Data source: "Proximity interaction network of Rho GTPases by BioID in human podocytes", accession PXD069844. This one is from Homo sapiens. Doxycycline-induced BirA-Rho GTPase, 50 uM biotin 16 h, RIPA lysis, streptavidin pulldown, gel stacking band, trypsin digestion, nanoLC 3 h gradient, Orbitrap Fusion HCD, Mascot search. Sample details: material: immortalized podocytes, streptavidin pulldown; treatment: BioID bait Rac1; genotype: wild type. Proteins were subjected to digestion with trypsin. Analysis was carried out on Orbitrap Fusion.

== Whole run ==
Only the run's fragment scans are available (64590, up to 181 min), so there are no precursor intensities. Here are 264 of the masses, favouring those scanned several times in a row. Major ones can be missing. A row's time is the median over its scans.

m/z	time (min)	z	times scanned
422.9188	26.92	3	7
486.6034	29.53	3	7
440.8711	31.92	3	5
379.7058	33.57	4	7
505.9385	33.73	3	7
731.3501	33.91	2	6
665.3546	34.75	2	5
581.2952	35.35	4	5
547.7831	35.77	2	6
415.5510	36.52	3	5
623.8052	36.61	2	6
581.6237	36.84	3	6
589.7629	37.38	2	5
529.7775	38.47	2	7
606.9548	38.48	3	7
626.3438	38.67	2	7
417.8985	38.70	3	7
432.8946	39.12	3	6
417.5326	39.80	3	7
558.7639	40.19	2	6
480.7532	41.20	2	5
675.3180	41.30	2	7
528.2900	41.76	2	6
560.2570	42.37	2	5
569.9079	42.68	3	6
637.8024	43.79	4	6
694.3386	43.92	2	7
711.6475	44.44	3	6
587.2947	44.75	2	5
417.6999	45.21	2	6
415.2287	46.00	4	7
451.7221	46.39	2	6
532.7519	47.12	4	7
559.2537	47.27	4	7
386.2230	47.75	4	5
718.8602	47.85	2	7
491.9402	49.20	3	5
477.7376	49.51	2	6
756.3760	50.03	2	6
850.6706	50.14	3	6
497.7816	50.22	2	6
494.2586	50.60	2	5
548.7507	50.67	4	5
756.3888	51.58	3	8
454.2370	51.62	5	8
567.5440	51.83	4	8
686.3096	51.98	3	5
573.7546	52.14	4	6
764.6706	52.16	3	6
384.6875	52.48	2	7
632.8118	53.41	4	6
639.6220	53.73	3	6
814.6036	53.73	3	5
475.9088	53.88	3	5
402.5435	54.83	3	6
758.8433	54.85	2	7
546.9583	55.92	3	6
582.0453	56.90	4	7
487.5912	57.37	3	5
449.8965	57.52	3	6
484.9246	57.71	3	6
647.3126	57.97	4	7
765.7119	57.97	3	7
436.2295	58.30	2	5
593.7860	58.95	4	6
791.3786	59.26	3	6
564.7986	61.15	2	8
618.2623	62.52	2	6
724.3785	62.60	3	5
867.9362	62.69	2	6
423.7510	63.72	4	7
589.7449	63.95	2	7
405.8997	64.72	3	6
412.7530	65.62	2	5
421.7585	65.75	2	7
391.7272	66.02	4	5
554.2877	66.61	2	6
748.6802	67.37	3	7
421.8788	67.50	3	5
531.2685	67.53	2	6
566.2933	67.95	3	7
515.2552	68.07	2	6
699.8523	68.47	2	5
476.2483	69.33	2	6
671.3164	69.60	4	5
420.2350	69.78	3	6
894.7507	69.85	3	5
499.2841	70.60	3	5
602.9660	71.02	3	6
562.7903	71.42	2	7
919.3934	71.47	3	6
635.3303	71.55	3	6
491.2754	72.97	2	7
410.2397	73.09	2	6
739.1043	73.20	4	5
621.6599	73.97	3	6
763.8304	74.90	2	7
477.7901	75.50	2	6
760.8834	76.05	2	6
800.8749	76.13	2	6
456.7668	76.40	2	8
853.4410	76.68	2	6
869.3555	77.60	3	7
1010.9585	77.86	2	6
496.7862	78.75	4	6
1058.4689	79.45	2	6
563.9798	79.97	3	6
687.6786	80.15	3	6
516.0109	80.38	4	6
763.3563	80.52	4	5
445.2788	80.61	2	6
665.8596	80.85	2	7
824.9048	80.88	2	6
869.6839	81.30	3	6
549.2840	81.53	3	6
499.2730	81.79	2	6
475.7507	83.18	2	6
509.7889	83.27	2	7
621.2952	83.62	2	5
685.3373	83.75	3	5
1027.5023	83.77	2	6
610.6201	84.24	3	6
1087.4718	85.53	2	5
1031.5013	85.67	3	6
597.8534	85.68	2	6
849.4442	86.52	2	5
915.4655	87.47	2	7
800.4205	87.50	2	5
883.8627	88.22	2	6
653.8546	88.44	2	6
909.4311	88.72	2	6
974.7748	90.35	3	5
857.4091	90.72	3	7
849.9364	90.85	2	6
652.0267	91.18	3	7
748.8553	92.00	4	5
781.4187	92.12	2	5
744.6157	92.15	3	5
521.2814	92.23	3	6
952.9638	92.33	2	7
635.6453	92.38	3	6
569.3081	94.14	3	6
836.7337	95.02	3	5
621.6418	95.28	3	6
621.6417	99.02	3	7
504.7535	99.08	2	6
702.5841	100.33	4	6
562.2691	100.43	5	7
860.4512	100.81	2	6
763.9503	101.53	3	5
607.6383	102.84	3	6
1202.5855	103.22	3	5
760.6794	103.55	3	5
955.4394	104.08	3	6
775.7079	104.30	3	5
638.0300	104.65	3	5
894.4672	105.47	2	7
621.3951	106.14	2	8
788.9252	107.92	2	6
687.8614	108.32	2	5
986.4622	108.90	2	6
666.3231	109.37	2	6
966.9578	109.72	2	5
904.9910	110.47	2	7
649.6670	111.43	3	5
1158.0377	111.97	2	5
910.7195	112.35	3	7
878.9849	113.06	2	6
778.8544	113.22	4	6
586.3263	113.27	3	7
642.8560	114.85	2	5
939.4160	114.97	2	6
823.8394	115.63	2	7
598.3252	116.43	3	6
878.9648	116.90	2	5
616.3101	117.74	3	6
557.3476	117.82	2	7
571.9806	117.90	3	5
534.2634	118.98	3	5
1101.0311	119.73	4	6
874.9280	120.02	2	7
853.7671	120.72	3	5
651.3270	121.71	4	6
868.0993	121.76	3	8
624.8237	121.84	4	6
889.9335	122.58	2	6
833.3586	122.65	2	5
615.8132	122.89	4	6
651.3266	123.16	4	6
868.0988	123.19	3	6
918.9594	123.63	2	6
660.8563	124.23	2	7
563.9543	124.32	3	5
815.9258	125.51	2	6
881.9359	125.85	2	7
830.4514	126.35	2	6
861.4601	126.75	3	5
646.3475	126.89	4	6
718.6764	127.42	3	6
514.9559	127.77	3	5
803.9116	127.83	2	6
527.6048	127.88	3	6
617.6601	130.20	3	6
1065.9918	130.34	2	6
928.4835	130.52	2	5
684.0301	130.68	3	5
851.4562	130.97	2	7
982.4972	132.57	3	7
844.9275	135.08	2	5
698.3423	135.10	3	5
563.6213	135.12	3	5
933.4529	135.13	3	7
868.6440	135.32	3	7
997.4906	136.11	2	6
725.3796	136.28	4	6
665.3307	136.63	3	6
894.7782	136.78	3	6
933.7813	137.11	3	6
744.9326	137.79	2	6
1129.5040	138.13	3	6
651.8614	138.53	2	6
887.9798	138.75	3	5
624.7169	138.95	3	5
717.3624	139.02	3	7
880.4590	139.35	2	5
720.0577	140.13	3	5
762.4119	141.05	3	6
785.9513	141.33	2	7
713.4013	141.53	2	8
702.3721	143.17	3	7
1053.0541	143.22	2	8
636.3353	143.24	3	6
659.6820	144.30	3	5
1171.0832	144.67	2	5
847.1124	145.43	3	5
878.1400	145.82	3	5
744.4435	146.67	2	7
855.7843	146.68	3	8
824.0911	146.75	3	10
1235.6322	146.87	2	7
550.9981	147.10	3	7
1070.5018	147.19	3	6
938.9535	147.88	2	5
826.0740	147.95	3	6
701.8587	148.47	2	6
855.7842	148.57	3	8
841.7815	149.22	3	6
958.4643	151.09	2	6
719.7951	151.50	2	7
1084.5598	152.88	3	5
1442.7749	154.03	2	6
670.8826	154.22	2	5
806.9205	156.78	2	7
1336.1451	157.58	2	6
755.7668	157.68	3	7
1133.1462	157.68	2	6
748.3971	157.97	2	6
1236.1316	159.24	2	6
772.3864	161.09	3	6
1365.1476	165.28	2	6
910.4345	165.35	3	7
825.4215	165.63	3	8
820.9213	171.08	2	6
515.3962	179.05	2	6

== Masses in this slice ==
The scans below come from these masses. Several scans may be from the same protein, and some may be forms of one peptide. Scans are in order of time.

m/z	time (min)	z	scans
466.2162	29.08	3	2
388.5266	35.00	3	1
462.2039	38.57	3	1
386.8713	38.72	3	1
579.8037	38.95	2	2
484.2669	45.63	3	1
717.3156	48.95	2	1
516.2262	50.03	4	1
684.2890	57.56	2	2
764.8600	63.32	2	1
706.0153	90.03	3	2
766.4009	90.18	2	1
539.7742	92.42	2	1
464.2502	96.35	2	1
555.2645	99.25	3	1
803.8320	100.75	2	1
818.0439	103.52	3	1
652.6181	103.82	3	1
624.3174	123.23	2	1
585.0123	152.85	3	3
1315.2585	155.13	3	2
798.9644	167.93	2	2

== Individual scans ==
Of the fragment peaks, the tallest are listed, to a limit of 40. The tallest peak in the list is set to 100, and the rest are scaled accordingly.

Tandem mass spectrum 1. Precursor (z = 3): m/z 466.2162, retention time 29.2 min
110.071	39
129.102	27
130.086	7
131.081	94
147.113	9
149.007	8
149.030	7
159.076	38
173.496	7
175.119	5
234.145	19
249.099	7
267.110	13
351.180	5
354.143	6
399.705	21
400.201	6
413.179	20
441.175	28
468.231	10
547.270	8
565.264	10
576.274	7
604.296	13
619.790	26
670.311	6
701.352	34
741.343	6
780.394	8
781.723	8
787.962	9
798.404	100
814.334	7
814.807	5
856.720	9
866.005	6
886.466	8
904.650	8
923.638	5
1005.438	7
Marked peaks:
y1: 147.113
y2: 234.145
y5: 547.270
y6: 604.296
y7: 701.352
y7++: 351.180
y8: 798.404
y8++: 399.705
y9++: 468.231
y11++: 576.274
y12++: 619.790
b2: 159.076
y1-H2O: 129.102
y1-NH3: 130.086
y8-H2O: 780.394
a2: 131.081
internal EH-H2O: 249.099
internal EH: 267.110
internal SEH: 354.143
internal SSEH: 441.175
internal PPGPSE: 565.264
imm(H): 110.071
Shortlist:
1. SASSEHPPGPSESK | 99%

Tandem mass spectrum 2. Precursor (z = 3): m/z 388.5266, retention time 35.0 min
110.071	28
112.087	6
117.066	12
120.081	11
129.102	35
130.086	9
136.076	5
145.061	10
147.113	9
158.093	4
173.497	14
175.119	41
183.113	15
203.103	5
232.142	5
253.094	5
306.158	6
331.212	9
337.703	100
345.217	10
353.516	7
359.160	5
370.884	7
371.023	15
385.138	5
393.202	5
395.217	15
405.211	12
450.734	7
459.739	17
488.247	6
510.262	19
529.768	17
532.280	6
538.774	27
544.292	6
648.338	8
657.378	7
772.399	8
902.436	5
Marked peaks:
y1: 175.119
y3: 405.211
y5++: 337.703
y6++: 395.217
y7++: 459.739
y8++: 510.262
y9++: 538.774
b2: 145.061
y1-NH3: 158.093
y4-NH3: 544.292
y5-NH3: 657.378
y6-NH3: 772.399
y7-H2O++: 450.734
y9-H2O++: 529.768
a2: 117.066
imm(R-NH3): 112.087
Shortlist:
1. SGTEDLRTER | 99%

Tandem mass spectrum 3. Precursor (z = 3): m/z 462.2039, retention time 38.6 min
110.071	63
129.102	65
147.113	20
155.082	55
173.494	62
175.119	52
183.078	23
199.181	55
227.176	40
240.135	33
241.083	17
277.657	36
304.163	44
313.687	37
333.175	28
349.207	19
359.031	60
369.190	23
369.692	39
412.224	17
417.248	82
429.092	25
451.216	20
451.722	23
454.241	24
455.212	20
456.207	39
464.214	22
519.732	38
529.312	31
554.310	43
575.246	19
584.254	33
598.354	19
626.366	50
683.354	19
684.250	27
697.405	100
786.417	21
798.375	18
Marked peaks:
y1: 175.119
y2: 304.163
y3: 417.248
y4: 554.310
y4++: 277.657
y5: 683.354
y6: 798.375
y7++: 464.214
y5-H2O++: 333.175
y7-H2O++: 455.212
y8-H2O++: 519.732
y9-H2O++: 584.254
b2-NH3: 183.078
b6-H2O: 684.250
precursor-H2O+++: 456.207
imm(H): 110.071
Shortlist:
1. QAEEEDEHLER | 99%

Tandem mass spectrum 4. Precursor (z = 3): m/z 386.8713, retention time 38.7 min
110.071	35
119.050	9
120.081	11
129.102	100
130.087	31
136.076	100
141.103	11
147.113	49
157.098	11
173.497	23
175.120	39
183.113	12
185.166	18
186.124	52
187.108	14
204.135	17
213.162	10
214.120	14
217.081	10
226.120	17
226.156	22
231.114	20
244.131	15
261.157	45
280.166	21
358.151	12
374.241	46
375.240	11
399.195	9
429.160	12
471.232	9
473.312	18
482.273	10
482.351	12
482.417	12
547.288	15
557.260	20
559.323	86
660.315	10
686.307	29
Marked peaks:
y1: 147.113
y2: 261.157
y3: 374.241
y4: 473.312
b2: 226.156
b3++: 157.098
b5: 557.260
b6: 686.307
y1-H2O: 129.102
y1-NH3: 130.087
y2-NH3: 244.131
internal PSED: 429.160
Shortlist:
1. KPSEDEVLNK | 99%

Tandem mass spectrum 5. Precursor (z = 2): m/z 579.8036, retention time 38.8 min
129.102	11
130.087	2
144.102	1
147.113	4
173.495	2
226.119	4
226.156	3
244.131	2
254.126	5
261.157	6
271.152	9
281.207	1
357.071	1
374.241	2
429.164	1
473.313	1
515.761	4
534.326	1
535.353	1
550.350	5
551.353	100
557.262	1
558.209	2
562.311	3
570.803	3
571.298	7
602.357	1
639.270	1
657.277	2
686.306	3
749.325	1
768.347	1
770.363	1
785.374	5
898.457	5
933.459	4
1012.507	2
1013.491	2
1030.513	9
The same neutral mass as scan 4, at another charge and at about the same time. Shared peaks include scan 4's b2, b5, b6, y1, y2, y3 and y4.
Marked peaks:
y1: 147.113
y2: 261.157
y3: 374.241
y4: 473.313
y5: 602.357
y8: 933.459
y9: 1030.513
y9++: 515.761
b2: 226.156
b5: 557.262
b6: 686.306
b7: 785.374
b8: 898.457
b9: 1012.507
y1-H2O: 129.102
y1-NH3: 130.087
y2-NH3: 244.131
y9-NH3: 1013.491
b7-NH3: 768.347
precursor-H2O++: 570.803
precursor-NH3++: 571.298
internal PSED: 429.164
internal PSEDE: 558.209
internal PSEDEV: 657.277
Shortlist:
1. KPSEDEVLNK | 99%

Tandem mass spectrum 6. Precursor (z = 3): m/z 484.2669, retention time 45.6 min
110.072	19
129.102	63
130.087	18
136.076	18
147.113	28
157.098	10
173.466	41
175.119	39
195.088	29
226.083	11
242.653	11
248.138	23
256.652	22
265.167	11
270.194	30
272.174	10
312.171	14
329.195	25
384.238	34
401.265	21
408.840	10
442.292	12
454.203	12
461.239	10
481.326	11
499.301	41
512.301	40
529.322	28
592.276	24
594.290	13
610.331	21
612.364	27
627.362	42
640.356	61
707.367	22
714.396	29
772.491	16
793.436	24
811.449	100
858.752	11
Marked peaks:
y1: 175.119
y2: 272.174
y3: 329.195
y5: 499.301
y6: 627.362
y7: 714.396
y8: 811.449
b2: 270.194
b3: 384.238
b4: 512.301
b4++: 256.652
b5: 640.356
y3-NH3: 312.171
y6-NH3: 610.331
y8-H2O: 793.436
b4-NH3++: 248.138
a5: 612.364
Shortlist:
1. RLNQQPSQGLGPR | 99%

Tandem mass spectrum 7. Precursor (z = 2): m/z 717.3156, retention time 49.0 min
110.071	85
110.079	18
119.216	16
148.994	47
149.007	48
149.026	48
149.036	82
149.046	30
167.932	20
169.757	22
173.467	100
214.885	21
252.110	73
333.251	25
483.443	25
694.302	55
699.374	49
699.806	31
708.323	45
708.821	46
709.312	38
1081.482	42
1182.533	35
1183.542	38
Marked peaks:
y5: 694.302
y9: 1081.482
y10: 1182.533
b2: 252.110
precursor-H2O++: 708.323
imm(H): 110.071
precursor-H2O++ iso1: 708.821
y10 iso1: 1183.542
Shortlist:
1. HNTNTATPFC[Carboxymethyl]NR | 90%

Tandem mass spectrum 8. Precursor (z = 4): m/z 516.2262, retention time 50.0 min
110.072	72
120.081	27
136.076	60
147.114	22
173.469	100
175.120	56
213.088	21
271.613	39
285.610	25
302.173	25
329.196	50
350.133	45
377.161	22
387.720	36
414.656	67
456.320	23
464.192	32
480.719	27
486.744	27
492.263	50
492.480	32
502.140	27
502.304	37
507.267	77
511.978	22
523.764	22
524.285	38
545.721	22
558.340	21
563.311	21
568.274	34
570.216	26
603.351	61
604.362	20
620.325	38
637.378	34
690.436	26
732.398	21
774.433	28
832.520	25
Marked peaks:
y1: 175.120
y3: 329.196
y4: 492.263
y5: 620.325
y9++: 486.744
y10++: 568.274
b4: 570.216
b4++: 285.610
b5++: 350.133
b6++: 414.656
b7++: 464.192
b8++: 545.721
precursor-NH3++++: 511.978
imm(H): 110.072
imm(Y): 136.076
Shortlist:
1. RDC[Carboxymethyl]HEEVYAGSHQYPGR | 99%

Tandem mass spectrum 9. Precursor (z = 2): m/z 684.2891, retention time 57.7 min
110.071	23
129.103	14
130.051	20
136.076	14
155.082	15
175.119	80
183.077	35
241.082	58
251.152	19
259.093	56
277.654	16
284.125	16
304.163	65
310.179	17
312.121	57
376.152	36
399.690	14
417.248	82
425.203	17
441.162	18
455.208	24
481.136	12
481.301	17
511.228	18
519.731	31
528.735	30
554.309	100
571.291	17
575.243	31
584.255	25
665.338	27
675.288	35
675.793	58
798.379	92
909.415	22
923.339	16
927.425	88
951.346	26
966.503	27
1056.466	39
Compared with scan 3, this peptide measures about 17.03 Da lighter. Shared peaks include that scan's y1, y2, y3, y4 and y6.
Marked peaks:
y1: 175.119
y2: 304.163
y3: 417.248
y4: 554.309
y6: 798.379
y6++: 399.690
y7: 927.425
y8: 1056.466
y8++: 528.735
b2: 183.077
b3: 312.121
b4: 441.162
b8: 951.346
y5-H2O: 665.338
y7-H2O: 909.415
y7-H2O++: 455.208
y8-H2O++: 519.731
y9-H2O++: 584.255
a2: 155.082
a3: 284.125
a8: 923.339
precursor-H2O++: 675.288
internal EE-H2O: 241.082
internal HL: 251.152
internal EE: 259.093
imm(H): 110.071
precursor-H2O++ iso1: 675.793
Shortlist:
1. [Gln->pyro-Glu]-QAEEEDEHLER | 99%

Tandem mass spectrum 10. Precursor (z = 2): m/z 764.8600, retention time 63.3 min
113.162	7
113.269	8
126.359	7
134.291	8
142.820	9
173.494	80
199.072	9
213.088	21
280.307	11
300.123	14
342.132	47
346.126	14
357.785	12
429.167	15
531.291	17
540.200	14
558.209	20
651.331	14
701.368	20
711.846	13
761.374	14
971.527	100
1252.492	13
Marked peaks:
y5: 531.291
y7: 761.374
y9: 971.527
b2: 213.088
b3: 300.123
b4: 429.167
b5: 558.209
b5-H2O: 540.200
internal SEE: 346.126
Shortlist:
1. PDSEEPITETASPR | 90%

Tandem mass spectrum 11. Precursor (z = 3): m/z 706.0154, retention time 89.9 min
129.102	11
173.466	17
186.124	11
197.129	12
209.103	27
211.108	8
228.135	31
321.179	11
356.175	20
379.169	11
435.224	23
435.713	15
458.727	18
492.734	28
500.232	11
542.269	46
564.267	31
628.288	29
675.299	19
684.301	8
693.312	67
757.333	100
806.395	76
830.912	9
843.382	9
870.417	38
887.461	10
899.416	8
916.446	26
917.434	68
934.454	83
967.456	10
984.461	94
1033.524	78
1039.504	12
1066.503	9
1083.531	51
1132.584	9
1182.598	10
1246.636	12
Marked peaks:
y3: 321.179
y4: 435.224
y5: 564.267
y6: 693.312
y7: 806.395
y8: 934.454
y9: 1033.524
y10: 1132.584
y11: 1246.636
b2: 209.103
b3: 356.175
b5: 500.232
b6: 628.288
b7: 757.333
b7++: 379.169
b8: 870.417
b8++: 435.713
b9: 984.461
b9++: 492.734
b10: 1083.531
b10++: 542.269
b11: 1182.598
y1-H2O: 129.102
y6-H2O: 675.299
y8-H2O: 916.446
y8-NH3: 917.434
y8-H2O++: 458.727
b10-NH3: 1066.503
internal LN: 228.135
Shortlist:
1. AHFSGQELNVVQIEENSSK | 99%

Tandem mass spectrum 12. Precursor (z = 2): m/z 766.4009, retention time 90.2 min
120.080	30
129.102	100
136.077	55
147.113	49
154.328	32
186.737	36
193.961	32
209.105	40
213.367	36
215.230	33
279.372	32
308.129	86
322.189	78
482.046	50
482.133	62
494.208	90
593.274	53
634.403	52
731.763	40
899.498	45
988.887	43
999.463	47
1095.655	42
Marked peaks:
y1: 147.113
y2: 308.129
y3: 494.208
y4: 593.274
y1-H2O: 129.102
b3-H2O: 322.189
Shortlist:
1. KPNASQSLLVWC[Carboxymethyl]K | 90%

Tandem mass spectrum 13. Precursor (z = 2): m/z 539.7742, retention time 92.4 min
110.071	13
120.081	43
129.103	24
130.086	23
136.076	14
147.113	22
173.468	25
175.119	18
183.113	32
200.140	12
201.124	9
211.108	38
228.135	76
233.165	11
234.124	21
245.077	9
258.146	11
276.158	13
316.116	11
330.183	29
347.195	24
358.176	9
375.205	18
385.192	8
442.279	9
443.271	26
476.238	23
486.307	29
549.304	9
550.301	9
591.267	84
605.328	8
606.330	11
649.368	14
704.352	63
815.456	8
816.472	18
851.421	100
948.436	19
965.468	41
Marked peaks:
y1: 147.113
y2: 276.158
y3: 347.195
y4: 476.238
y5: 591.267
y6: 704.352
y7: 851.421
y8: 965.468
b2: 228.135
b3: 375.205
y1-H2O: 129.103
y1-NH3: 130.086
y2-H2O: 258.146
y8-NH3: 948.436
b2-NH3: 211.108
b3-NH3: 358.176
a2: 200.140
internal DE: 245.077
internal DEA: 316.116
imm(F): 120.081
Shortlist:
1. LNFLDEAEK | 99%

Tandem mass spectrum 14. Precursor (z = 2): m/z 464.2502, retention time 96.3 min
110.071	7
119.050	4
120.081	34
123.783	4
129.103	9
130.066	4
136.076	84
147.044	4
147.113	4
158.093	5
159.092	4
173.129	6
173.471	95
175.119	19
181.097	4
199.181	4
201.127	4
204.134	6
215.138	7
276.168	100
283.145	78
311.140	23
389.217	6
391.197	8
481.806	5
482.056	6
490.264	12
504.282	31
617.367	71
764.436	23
Marked peaks:
y1: 175.119
y2: 276.168
y3: 391.197
y4: 504.282
y5: 617.367
y6: 764.436
b2: 311.140
y1-NH3: 158.093
a2: 283.145
imm(F): 120.081
imm(Y): 136.076
Shortlist:
1. YFILDTR | 99%

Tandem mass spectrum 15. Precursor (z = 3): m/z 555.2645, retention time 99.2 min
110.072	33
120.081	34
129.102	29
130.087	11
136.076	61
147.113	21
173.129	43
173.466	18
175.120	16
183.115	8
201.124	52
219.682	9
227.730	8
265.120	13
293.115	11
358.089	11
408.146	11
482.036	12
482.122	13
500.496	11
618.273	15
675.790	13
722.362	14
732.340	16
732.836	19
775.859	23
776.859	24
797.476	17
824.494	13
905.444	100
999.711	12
Marked peaks:
y1: 147.113
y8: 905.444
y11++: 675.790
y12++: 732.340
y13++: 775.859
b2: 201.124
y1-H2O: 129.102
y1-NH3: 130.087
b2-H2O: 183.115
a2: 173.129
imm(H): 110.072
imm(F): 120.081
imm(Y): 136.076
y12++ iso1: 732.836
Shortlist:
1. LSLC[Carboxymethyl]FHPPGYSEQK | 90%

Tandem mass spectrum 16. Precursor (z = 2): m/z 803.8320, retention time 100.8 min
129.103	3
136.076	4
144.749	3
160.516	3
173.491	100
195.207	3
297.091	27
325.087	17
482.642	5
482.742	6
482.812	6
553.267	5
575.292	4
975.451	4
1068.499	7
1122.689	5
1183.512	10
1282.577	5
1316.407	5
Marked peaks:
y5: 553.267
y10: 1068.499
y11: 1183.512
y12: 1282.577
b2: 325.087
y1-H2O: 129.103
a2: 297.091
imm(Y): 136.076
Shortlist:
1. C[Carboxymethyl]YVDGSEEIGSDFK | 90%

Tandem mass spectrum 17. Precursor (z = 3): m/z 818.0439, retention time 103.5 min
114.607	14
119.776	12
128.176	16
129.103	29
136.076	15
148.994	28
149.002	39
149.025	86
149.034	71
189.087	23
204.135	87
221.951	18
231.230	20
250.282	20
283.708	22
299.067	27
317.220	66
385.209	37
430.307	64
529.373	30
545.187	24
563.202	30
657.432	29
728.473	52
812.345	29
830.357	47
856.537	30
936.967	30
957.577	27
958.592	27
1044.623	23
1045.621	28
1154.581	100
Marked peaks:
y2: 204.135
y3: 317.220
y4: 430.307
y5: 529.373
y6: 657.432
y7: 728.473
y8: 856.537
y9: 957.577
y10: 1044.623
b2: 189.087
b6: 563.202
b9: 830.357
y1-H2O: 129.103
y18-NH3++: 936.967
b6-H2O: 545.187
b9-H2O: 812.345
y10 iso1: 1045.621
Shortlist:
1. TSGSDDPGIC[Carboxymethyl]SNTDSTQAQVLLGK | 99%

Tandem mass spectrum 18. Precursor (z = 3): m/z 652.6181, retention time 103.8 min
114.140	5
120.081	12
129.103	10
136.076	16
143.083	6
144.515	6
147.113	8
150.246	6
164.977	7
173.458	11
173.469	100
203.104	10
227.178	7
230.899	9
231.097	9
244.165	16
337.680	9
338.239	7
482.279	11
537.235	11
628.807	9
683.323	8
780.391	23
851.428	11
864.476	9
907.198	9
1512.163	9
Marked peaks:
y1: 147.113
y2: 244.165
y6: 780.391
b2: 231.097
y1-H2O: 129.103
a2: 203.104
internal PFYE: 537.235
imm(F): 120.081
imm(Y): 136.076
Shortlist:
1. TEEEELDESNPFYEPK | 90%

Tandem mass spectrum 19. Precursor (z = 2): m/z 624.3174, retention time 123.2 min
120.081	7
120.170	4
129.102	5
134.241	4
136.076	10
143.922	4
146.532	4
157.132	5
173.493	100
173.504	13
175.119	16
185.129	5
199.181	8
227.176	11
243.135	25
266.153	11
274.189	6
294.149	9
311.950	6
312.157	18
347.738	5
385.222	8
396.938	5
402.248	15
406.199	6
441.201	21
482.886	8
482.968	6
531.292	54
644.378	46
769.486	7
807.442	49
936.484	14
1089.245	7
Marked peaks:
y1: 175.119
y2: 274.189
y3: 402.248
y4: 531.292
y5: 644.378
y6: 807.442
y7: 936.484
b3: 312.157
b4: 441.201
y3-NH3: 385.222
b3-H2O: 294.149
internal LE: 243.135
internal LEY: 406.199
imm(Y): 136.076
Shortlist:
1. [Gln->pyro-Glu]-QSLEYLEQVR | 99%

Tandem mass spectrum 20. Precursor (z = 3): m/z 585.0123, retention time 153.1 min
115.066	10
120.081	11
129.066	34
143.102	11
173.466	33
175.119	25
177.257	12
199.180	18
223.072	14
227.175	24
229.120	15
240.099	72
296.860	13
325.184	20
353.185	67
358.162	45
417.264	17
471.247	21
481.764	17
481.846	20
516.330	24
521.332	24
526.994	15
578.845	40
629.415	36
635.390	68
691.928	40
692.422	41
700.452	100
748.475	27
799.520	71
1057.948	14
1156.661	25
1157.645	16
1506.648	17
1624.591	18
Marked peaks:
y1: 175.119
y3: 417.264
y4: 516.330
y5: 629.415
y6: 700.452
y7: 799.520
y9++: 521.332
y10: 1156.661
y10++: 578.845
y11++: 635.390
y12++: 691.928
y13++: 748.475
b2-H2O: 240.099
b3-H2O: 353.185
internal LL-CO: 199.180
internal LL: 227.175
internal LD: 229.120
internal LDE: 358.162
internal LLDE: 471.247
Shortlist:
1. EQLLLDELVALVNKR | 99%

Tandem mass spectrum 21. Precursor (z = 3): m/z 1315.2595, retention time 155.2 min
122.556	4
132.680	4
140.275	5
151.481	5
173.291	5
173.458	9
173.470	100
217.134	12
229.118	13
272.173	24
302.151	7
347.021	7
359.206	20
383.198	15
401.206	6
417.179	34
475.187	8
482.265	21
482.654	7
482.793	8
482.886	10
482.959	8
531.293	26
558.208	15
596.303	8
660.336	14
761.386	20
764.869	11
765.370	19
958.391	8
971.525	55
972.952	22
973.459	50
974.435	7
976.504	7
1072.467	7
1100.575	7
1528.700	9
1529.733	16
Compared with scan 10, the neutral mass is about 2415.05 Da heavier. The peaks in common include scan 10's y5, y7 and y9.
Marked peaks:
y2: 272.173
y3: 359.206
y5: 531.293
y6: 660.336
y7: 761.386
y9: 971.525
y10: 1100.575
y14++: 764.869
y18++: 972.952
b2: 229.118
b4: 401.206
b4-H2O: 383.198
b5-H2O: 482.265
b6-H2O: 596.303
internal PFG: 302.151
internal PFGD: 417.179
internal PFDD: 475.187
internal PDSEE: 558.208
y14++ iso1: 765.370
y18++ iso1: 973.459
Shortlist:
1. DLATVNSNPFDDPDAAELNPFGDPDSEEPITETASPR | 90%

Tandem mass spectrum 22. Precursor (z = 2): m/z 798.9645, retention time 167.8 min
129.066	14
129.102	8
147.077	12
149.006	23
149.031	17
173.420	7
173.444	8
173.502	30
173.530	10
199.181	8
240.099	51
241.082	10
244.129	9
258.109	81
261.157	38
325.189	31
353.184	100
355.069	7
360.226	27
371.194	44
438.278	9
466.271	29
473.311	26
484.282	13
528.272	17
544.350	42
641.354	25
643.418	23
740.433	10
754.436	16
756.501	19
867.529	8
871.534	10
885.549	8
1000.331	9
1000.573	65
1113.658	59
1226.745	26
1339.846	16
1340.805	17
Relative to scan 20, the neutral mass is about 156.10 Da lighter. Moved by the same mass: that scan's y3 to 261.157 (y2 here), y4 to 360.226 (y3 here), y5 to 473.311 (y4 here), y6 to 544.350 (y5 here), y7 to 643.418 (y6 here).
Marked peaks:
y2: 261.157
y3: 360.226
y4: 473.311
y5: 544.350
y6: 643.418
y7: 756.501
y8: 885.549
y9: 1000.573
y10: 1113.658
y11: 1226.745
b2: 258.109
b3: 371.194
b4: 484.282
y1-H2O: 129.102
y2-NH3: 244.129
y8-H2O: 867.529
b2-H2O: 240.099
b2-NH3: 241.082
b3-H2O: 353.184
b4-H2O: 466.271
Shortlist:
1. EQLLLDELVALVNK | 99%

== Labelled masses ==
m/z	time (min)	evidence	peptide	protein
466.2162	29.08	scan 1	SASSEHPPGPSESK	PLEKHA1
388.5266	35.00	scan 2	SGTEDLRTER	EHBP1
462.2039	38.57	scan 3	QAEEEDEHLER	EHBP1
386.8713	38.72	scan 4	KPSEDEVLNK	EHBP1
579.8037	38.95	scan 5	KPSEDEVLNK	EHBP1
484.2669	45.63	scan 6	RLNQQPSQGLGPR	GNL1
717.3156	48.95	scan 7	HNTNTATPFC[Carboxymethyl]NR	EHBP1
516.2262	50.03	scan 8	RDC[Carboxymethyl]HEEVYAGSHQYPGR	ACBD3
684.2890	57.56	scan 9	[Gln->pyro-Glu]-QAEEEDEHLER	EHBP1
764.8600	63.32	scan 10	PDSEEPITETASPR	EHBP1
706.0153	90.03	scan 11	AHFSGQELNVVQIEENSSK	EHBP1
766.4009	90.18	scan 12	KPNASQSLLVWC[Carboxymethyl]K	EHBP1
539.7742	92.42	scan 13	LNFLDEAEK	EHBP1
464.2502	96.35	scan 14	YFILDTR	PLEKHA1
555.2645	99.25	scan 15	LSLC[Carboxymethyl]FHPPGYSEQK	GNL1
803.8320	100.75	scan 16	C[Carboxymethyl]YVDGSEEIGSDFK	CXADR
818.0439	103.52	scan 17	TSGSDDPGIC[Carboxymethyl]SNTDSTQAQVLLGK	EHBP1
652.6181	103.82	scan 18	TEEEELDESNPFYEPK	EHBP1
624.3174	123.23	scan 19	[Gln->pyro-Glu]-QSLEYLEQVR	GTPBP4
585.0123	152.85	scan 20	EQLLLDELVALVNKR	EHBP1
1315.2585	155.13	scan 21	DLATVNSNPFDDPDAAELNPFGDPDSEEPITETASPR	EHBP1
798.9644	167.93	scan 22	EQLLLDELVALVNK	EHBP1

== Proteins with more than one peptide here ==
- Scans 1 and 14: 2 peptides of Pleckstrin homology domain-containing family A member 1 (PLEKHA1, Q9HB21). These scans cover residues 29-35 and 297-310 of its 404 residues.
- Scans 2, 3, 4, 5, 7, 9, 10, 11, 12, 13, 17, 18, 20, 21 and 22: 13 peptides of EH domain-binding protein 1 (EHBP1, Q8NDI1). These scans cover residues 252-297, 361-376, 442-454, 545-563, 663-686, 840-851, 983-992, 1056-1065, 1175-1189 and 1202-1212 of its 1231 residues.
- Scans 6 and 15: 2 peptides of Guanine nucleotide-binding protein-like 1 (GNL1, P36915). These scans cover residues 62-74 and 514-527 of its 607 residues.